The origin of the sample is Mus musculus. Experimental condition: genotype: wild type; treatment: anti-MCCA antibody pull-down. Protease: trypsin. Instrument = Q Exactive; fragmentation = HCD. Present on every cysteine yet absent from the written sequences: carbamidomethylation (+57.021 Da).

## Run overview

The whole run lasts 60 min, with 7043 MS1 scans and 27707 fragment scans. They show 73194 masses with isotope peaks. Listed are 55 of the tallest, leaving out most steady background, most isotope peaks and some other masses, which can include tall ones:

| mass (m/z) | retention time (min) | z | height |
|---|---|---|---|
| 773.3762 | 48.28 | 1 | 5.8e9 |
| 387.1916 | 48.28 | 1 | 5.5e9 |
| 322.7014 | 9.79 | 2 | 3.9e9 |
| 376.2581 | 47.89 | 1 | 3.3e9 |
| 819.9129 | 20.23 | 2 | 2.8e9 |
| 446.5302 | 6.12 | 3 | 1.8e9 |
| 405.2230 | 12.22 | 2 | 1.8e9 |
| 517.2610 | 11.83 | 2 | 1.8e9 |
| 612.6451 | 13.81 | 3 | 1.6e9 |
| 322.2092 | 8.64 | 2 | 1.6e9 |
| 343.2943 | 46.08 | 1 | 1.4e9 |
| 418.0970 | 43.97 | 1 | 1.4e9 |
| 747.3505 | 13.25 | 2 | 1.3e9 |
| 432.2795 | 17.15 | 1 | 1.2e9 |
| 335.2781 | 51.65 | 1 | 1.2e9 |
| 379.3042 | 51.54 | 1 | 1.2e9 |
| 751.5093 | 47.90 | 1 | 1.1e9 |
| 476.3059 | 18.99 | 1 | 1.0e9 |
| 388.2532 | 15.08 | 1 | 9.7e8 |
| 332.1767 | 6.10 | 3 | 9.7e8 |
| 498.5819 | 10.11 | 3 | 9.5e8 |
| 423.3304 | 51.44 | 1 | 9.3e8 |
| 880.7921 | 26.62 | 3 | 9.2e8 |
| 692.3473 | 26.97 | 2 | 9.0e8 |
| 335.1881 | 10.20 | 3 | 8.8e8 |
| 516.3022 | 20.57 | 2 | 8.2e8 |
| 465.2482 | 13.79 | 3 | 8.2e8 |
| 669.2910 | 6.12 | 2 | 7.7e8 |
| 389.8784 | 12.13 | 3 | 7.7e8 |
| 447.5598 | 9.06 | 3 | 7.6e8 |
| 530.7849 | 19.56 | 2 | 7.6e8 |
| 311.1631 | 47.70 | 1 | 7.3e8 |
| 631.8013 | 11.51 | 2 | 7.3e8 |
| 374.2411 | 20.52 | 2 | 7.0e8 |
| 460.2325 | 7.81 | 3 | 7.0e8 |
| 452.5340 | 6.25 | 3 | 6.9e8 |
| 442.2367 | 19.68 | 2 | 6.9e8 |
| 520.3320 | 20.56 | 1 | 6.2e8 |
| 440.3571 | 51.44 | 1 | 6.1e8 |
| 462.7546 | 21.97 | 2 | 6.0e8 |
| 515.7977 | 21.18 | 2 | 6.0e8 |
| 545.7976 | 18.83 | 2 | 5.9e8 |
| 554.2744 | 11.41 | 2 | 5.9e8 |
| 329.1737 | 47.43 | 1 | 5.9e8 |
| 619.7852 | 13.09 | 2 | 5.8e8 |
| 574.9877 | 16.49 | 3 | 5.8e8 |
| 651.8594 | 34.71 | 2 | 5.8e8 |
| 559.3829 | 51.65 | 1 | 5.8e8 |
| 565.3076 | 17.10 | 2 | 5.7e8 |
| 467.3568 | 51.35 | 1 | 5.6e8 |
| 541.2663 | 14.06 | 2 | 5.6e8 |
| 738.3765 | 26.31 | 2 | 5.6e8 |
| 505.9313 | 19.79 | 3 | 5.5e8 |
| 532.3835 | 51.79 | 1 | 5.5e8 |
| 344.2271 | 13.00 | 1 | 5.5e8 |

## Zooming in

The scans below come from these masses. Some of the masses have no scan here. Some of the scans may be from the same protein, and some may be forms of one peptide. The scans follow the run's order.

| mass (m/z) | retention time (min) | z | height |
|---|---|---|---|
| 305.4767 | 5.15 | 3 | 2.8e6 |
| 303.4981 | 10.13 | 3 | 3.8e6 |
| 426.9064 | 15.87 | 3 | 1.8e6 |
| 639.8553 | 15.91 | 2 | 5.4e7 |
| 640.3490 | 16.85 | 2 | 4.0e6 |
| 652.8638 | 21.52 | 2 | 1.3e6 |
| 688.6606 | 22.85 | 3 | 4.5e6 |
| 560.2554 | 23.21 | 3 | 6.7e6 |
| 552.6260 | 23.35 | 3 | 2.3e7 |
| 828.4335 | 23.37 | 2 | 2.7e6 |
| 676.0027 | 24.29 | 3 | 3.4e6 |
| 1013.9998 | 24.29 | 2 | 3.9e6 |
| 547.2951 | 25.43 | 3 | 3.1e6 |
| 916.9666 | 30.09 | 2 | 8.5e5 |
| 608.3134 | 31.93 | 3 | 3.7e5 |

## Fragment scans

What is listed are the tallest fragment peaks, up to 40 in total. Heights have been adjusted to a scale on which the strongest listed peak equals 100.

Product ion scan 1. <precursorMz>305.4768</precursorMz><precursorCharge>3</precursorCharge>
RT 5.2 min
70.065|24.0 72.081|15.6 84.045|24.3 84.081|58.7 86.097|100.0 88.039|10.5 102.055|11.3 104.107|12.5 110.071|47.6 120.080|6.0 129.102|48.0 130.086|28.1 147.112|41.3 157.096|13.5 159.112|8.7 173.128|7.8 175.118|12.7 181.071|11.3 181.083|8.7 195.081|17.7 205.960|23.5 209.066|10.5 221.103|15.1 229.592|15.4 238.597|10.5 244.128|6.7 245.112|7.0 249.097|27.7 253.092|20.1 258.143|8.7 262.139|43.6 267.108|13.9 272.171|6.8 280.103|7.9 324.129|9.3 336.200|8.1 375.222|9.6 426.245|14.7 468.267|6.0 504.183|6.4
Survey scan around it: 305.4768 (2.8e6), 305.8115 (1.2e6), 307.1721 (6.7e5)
Fragment ions: 147.112 y1+ +K | 262.139 y2+ +D | 375.222 y3+ +L | 267.108 b2+ +EH | 324.129 b3+ +G | 129.102 y1-H2O+ | 130.086 y1-NH3+ | 244.128 y2-H2O+ | 245.112 y2-NH3+ | 249.097 b2-H2O+ | 102.055 a1+ | 84.045 immonium E-H2O | 84.081 immonium K-NH3 | 86.097 immonium L/I | 88.039 immonium D | 110.071 immonium H
Possible peptides:
#1 EHGESLDK (very high)
Protein: Titin (Ttn, A2ASS6)

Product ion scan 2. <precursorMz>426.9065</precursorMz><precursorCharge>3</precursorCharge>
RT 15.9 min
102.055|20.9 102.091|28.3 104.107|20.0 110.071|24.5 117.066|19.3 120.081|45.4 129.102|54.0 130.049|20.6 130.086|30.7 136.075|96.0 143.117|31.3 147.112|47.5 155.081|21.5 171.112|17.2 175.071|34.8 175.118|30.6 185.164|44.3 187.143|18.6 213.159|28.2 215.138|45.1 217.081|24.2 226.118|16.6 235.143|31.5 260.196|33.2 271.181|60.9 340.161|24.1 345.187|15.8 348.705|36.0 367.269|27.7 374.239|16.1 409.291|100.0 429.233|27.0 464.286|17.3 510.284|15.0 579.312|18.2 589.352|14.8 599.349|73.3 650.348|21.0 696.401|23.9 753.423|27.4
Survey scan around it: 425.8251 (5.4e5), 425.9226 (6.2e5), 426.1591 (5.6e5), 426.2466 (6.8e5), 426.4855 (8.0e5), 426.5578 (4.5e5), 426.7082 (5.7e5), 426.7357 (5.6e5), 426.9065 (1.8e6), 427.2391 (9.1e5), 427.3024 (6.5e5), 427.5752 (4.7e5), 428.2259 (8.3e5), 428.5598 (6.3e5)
Fragment ions: 147.112 y1+ +K | 260.196 y2+ +L | 374.239 y3+ +N | 599.349 y5+ +PQ | 696.401 y6+ +P | 348.705 y6++ | 753.423 y7+ +G | 213.159 b2+ +VL | 429.233 b4+ +DT | 129.102 y1-H2O+ | 130.086 y1-NH3+ | 185.164 a2+ | 340.161 internal-PQN
Possible peptides:
#1 VLDTPGPPQNLK (very high)
Protein: Titin (Ttn, A2ASS6)

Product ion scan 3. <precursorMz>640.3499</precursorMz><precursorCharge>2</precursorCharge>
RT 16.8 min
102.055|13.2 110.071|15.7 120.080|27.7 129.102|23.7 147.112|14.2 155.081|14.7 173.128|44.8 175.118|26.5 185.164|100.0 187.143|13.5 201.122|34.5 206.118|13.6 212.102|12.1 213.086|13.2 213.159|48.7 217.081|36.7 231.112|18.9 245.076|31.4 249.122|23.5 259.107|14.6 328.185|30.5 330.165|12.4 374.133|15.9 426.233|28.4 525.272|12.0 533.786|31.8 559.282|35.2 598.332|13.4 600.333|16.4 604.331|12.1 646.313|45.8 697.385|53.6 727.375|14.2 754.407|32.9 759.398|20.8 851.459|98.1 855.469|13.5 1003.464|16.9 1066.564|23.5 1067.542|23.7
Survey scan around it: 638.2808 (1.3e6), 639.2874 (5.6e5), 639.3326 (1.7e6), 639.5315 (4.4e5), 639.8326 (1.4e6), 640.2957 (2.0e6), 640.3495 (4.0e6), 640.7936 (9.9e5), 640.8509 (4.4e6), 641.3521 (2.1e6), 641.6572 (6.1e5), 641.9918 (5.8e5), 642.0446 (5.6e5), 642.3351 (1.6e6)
Compared with scan 2, the neutral mass is about 0.99 Da heavier. The peaks in common include that scan's b2+ and y1+. Shifted by that mass: that scan's y5+ to 600.333, y6+ to 697.385, y7+ to 754.407.
Fragment ions: 147.112 y1+ +K | 600.333 y5+ | 697.385 y6+ +P | 754.407 y7+ +G | 851.459 y8+ +P | 426.233 y8++ | 1067.542 y10+ +DT | 213.159 b2+ +VL | 328.185 b3+ +D | 129.102 y1-H2O+ | 759.398 b8-H2O+ | 1003.464 b10-NH3+ | 185.164 a2+ | 155.081 internal-PG | 217.081 internal-DT | 330.165 internal-LDT
Possible peptides:
#1 VLDTPGPPQ[Deamidated]NLK (low)
#2 VLDTPGPPQN[Deamidated]LK (low)
Too few site-determining ions to place the modification firmly.
Protein: Titin (Ttn, A2ASS6)

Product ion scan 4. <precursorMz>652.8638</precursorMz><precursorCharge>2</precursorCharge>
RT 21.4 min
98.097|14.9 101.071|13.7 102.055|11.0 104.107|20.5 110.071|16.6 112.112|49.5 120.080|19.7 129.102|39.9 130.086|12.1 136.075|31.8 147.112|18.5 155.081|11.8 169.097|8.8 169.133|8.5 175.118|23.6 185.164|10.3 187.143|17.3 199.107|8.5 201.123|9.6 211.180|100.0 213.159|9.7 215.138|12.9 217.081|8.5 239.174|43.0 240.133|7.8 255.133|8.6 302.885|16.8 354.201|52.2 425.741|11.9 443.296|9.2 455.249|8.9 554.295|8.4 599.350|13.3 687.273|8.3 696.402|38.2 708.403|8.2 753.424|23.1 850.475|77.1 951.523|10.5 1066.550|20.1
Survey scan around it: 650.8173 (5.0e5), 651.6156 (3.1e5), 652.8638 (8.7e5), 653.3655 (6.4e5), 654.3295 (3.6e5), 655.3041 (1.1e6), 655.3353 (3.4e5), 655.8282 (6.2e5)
Relative to scan 2, the neutral mass is about 26.02 Da heavier. The peaks in common include that scan's y1+, y5+, y6+ and y7+. Shifted by that mass: that scan's b2+ to 239.174, b4+ to 455.249.
Fragment ions: 147.112 y1+ +K | 599.350 y5+ | 696.402 y6+ +P | 753.424 y7+ +G | 850.475 y8+ +P | 425.741 y8++ | 951.523 y9+ +T | 1066.550 y10+ +D | 239.174 b2+ +[Delta:H(2)C(2)]-VL | 354.201 b3+ +D | 455.249 b4+ +T | 129.102 y1-H2O+ | 130.086 y1-NH3+ | 98.097 a1+ | 211.180 a2+ | 155.081 internal-PG | 199.107 internal-TP | 217.081 internal-DT | 101.071 immonium Q
Possible peptides:
#1 [Delta:H(2)C(2)]-VLDTPGPPQNLK (high)
Protein: Titin (Ttn, A2ASS6)

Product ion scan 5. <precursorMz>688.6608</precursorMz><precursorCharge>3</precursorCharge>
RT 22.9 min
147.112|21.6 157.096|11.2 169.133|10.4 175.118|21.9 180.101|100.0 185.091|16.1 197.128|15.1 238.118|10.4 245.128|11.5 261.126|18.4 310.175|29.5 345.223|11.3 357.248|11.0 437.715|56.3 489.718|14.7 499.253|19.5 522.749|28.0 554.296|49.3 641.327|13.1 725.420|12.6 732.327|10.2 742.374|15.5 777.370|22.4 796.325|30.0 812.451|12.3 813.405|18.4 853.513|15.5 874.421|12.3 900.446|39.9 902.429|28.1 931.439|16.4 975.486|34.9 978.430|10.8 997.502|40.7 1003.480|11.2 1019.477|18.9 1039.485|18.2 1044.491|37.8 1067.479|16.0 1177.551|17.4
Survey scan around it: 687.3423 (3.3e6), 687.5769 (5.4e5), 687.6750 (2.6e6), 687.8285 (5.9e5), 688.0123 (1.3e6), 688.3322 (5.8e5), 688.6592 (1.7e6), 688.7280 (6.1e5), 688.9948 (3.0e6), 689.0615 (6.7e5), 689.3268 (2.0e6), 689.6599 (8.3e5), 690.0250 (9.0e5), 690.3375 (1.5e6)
Fragment ions: 147.112 y1+ +K | 310.175 y2+ +Y | 554.296 y4+ +PF | 641.327 y5+ +S | 742.374 y6+ +T | 813.405 y7+ +A | 900.446 y8+ +S | 997.502 y9+ +P | 499.253 y9++ | 902.429 y18++ | 261.126 b2+ +IM[Oxidation] | 796.325 b8+ | 1067.479 b11+ +ISA | 197.128 b2-CH4SO+ | 732.327 b8-CH4SO+ | 978.430 b10-H2O+ | 1003.480 b11-CH4SO+ | 1039.485 a11+
Possible peptides:
#1 IM[Oxidation]AENAAGISAPSATSPFYK plus a sodium ion in place of a proton (+21.982 Da), site not determined (high)
Protein: Titin (Ttn, A2ASS6)

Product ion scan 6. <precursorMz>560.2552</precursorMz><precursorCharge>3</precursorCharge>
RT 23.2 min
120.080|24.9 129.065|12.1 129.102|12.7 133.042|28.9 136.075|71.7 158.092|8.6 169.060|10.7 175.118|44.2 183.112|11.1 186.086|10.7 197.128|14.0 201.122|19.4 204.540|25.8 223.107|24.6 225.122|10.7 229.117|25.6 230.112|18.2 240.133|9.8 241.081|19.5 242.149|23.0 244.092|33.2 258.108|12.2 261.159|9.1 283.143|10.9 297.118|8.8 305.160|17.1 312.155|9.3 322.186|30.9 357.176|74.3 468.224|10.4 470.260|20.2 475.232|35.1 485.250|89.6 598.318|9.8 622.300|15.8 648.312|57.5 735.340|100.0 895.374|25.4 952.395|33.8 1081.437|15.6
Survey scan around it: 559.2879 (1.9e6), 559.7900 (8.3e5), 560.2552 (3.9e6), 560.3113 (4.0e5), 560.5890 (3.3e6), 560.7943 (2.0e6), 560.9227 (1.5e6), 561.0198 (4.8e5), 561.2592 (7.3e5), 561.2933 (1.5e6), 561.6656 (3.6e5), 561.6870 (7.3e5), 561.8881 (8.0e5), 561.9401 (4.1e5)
Fragment ions: nothing assigned
Possible peptides: unidentified

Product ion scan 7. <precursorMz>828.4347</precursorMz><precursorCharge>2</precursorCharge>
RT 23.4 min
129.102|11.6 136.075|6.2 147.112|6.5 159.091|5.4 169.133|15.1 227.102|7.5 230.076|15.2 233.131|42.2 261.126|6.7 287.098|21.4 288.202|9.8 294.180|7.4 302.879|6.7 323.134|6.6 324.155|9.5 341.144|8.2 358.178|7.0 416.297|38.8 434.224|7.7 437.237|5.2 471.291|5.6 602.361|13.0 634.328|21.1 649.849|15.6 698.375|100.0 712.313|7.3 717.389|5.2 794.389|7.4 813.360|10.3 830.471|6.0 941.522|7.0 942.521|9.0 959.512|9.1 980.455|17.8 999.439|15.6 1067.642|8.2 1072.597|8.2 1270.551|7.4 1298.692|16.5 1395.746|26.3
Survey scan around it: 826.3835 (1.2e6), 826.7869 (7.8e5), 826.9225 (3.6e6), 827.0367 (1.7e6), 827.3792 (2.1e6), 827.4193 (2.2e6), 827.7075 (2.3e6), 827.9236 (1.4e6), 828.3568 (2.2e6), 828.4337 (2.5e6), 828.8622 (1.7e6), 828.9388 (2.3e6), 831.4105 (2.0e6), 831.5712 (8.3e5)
Fragment ions: 147.112 y1+ +K | 416.297 y3+ +LR | 602.361 y5+ +AD | 717.389 y6+ +D | 830.471 y7+ +L | 959.512 y8+ +E | 1072.597 y9+ +I | 1298.692 y11+ +PE | 649.849 y11++ | 1395.746 y12+ +P | 698.375 y12++ | 261.126 b2+ +M[Oxidation]L | 358.178 b3+ +P | 129.102 y1-H2O+ | 294.180 b3-CH4SO+ | 233.131 a2+ | 227.102 internal-PE | 324.155 internal-PPE | 437.237 internal-LPPE
Possible peptides:
#1 M[Oxidation]LPPEIELDADLRK (very high)
Protein: Titin (Ttn, A2ASS6)

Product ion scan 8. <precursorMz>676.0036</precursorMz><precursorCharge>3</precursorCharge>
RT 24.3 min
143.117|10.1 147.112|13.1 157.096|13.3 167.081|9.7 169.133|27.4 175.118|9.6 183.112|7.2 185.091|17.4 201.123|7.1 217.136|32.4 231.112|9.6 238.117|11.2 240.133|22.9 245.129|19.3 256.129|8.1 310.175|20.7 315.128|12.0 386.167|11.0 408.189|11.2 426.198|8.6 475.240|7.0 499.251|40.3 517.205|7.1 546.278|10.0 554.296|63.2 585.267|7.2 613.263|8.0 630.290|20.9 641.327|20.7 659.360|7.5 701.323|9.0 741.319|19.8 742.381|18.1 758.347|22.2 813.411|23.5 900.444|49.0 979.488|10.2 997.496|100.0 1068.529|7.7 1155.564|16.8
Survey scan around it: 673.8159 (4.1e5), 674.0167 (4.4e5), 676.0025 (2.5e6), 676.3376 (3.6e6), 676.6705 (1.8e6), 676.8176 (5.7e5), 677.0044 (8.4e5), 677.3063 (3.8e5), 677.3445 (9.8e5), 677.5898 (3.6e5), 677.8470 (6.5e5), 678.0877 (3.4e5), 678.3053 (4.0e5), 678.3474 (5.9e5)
Compared with scan 5, this peptide measures about 37.97 Da lighter. The peaks in common include that scan's y2+, y4+, y5+, y6+, y7+, y8+, y9+ and y9++. Moved by the same mass: that scan's b8+ to 758.347.
Fragment ions: 147.112 y1+ +K | 310.175 y2+ +Y | 554.296 y4+ +PF | 641.327 y5+ +S | 742.381 y6+ +T | 813.411 y7+ +A | 900.444 y8+ +S | 997.496 y9+ +P | 499.251 y9++ | 1068.529 y10+ +A | 1155.564 y11+ +S | 245.129 b2+ +IM | 630.290 b6+ | 701.323 b7+ +A | 758.347 b8+ +G | 979.488 y9-H2O+ | 613.263 b6-NH3+ | 741.319 b8-NH3+ | 217.136 a2+ | 157.096 internal-PS-CO | 167.081 internal-PS-H2O | 183.112 internal-IS-H2O | 185.091 internal-PS | 201.123 internal-IS | 238.117 internal-SAP-H2O | 256.129 internal-SAP | 315.128 internal-AEN | 386.167 internal-AENA | 408.189 internal-PFY
Possible peptides:
#1 IMAENAAGISAPSATSPFYK (very high)
Protein: Titin (Ttn, A2ASS6)

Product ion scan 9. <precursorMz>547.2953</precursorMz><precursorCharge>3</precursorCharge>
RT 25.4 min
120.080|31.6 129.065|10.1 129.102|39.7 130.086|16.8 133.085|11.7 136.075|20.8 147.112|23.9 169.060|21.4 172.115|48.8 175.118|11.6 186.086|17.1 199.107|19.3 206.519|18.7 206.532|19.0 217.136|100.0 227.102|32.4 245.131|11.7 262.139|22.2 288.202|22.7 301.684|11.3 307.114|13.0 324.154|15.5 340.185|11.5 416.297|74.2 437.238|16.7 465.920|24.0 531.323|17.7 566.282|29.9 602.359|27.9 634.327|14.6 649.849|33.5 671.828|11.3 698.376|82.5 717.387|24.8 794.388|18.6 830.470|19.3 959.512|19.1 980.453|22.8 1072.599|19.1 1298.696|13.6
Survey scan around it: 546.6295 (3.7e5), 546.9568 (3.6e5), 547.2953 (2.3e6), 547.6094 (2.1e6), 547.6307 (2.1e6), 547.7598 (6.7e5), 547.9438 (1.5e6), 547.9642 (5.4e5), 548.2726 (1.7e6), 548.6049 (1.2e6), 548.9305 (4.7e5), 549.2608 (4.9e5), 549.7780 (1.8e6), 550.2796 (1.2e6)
Against scan 7, this peptide measures about 15.99 Da lighter. The peaks in common include scan 7's y5+, y6+, y7+, y8+, y9+, y11+, y11++ and y12++. Shifted by that mass: that scan's b2+ to 245.131.
Fragment ions: 147.112 y1+ +K | 416.297 y3+ +LR | 531.323 y4+ +D | 602.359 y5+ +A | 301.684 y5++ | 717.387 y6+ +D | 830.470 y7+ +L | 959.512 y8+ +E | 1072.599 y9+ +I | 1298.696 y11+ +PE | 649.849 y11++ | 698.376 y12++ +P | 465.920 y12+++ | 245.131 b2+ +ML | 129.102 y1-H2O+ | 130.086 y1-NH3+ | 217.136 a2+ | 199.107 internal-PE-CO | 227.102 internal-PE | 324.154 internal-PPE | 340.185 internal-PEI | 437.238 internal-LPPE | 566.282 internal-PPEIE
Possible peptides:
#1 MLPPEIELDADLRK (very high)
Protein: Titin (Ttn, A2ASS6)

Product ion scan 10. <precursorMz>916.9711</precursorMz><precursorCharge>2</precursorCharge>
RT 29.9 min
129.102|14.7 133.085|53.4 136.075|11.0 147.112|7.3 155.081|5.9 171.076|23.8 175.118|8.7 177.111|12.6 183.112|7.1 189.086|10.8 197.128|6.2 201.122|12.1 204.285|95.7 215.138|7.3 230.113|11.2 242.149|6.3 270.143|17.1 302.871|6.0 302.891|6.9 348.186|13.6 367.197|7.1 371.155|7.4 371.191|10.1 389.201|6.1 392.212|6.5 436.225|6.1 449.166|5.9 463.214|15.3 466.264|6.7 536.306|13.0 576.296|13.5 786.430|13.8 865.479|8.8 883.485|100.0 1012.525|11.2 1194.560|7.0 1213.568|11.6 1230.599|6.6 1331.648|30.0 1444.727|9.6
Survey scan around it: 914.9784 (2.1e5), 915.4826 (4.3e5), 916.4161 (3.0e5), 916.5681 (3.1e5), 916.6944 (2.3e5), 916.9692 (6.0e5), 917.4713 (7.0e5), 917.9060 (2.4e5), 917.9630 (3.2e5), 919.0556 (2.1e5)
Fragment ions: 147.112 y1+ +K | 348.186 y4+ +GGS | 463.214 y5+ +D | 576.296 y6+ +L | 786.430 y8+ +PL | 883.485 y9+ +P | 1012.525 y10+ +E | 1230.599 y11+ +W[Dioxidation] | 1331.648 y12+ +T | 1444.727 y13+ +L | 189.086 b2+ +TS | 389.201 b4+ +VT | 129.102 y1-H2O+ | 865.479 y9-H2O+ | 1213.568 y11-NH3+ | 171.076 b2-H2O+ | 270.143 b3-H2O+ | 371.191 b4-H2O+ | 183.112 internal-VT-H2O | 197.128 internal-TL-H2O | 201.122 internal-VT | 215.138 internal-TL | 449.166 internal-TW[Dioxidation]E | 536.306 internal-PPLLD
Possible peptides:
#1 TSVTLTW[Dioxidation]EPPLLDGGSK (high)
Protein: Titin (Ttn, A2ASS6)

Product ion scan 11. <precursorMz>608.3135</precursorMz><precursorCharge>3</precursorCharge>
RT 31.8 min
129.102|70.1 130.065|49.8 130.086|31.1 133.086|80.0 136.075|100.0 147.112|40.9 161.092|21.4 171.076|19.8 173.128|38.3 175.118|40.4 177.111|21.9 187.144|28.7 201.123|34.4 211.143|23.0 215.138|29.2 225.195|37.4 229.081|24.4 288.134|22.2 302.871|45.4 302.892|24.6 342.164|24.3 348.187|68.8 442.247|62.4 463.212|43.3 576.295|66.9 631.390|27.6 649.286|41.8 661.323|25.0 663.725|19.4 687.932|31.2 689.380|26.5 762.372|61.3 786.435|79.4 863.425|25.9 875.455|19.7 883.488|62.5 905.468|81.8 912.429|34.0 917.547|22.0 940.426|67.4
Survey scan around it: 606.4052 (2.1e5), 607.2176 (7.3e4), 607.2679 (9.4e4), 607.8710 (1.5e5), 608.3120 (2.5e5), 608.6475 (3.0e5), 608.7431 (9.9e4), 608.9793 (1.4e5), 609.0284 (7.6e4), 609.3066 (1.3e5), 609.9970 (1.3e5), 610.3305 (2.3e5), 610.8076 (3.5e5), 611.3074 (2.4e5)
Compared with scan 10, this peptide measures about 10.01 Da lighter. Shared peaks include scan 10's y1+, y4+, y5+, y6+, y8+ and y9+.
Fragment ions: 147.112 y1+ +K | 348.187 y4+ +GGS | 463.212 y5+ +D | 576.295 y6+ +L | 689.380 y7+ +L | 786.435 y8+ +P | 883.488 y9+ +P | 442.247 y9++ | 661.323 y12++ +TWE[Cation:Na] | 940.426 b8+ | 129.102 y1-H2O+ | 130.086 y1-NH3+ | 171.076 b2-H2O+ | 161.092 a2+
Possible peptides:
#1 TSVTLTWEPPLLDGGSK and a sodium ion in place of a proton (+21.982 Da), position not fixed by the fragments (high)
Protein: Titin (Ttn, A2ASS6)

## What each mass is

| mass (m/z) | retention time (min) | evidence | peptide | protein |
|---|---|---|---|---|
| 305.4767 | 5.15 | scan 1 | EHGESLDK | Ttn |
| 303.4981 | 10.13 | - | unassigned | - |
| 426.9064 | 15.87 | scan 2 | VLDTPGPPQNLK | Ttn |
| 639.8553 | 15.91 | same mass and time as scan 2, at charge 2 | VLDTPGPPQNLK | Ttn |
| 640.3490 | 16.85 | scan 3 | VLDTPGPPQ[Deamidated]NLK (site uncertain) | Ttn |
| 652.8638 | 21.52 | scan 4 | [Delta:H(2)C(2)]-VLDTPGPPQNLK | Ttn |
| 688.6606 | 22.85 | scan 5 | IM[Oxidation]AENAAGISAPSATSPFYK with a sodium ion in place of a proton (+21.982 Da); the site is not settled | Ttn |
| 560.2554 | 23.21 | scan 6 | unassigned | - |
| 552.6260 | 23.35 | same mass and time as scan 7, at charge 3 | M[Oxidation]LPPEIELDADLRK | Ttn |
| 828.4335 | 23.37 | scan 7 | M[Oxidation]LPPEIELDADLRK | Ttn |
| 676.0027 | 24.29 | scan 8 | IMAENAAGISAPSATSPFYK | Ttn |
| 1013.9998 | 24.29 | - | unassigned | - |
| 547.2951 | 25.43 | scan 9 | MLPPEIELDADLRK | Ttn |
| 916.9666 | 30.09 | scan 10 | TSVTLTW[Dioxidation]EPPLLDGGSK | Ttn |
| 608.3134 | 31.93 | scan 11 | TSVTLTWEPPLLDGGSK with a sodium ion in place of a proton (+21.982 Da); the site is not settled | Ttn |

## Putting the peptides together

- Scans 1, 2, 3, 4, 5, 7, 8, 9, 10 and 11: 5 peptides of Titin (Ttn, A2ASS6). These scans cover residues 23518-23537, 23644-23657, 23686-23693, 23737-23748 and 23755-23771 of its 35213 residues.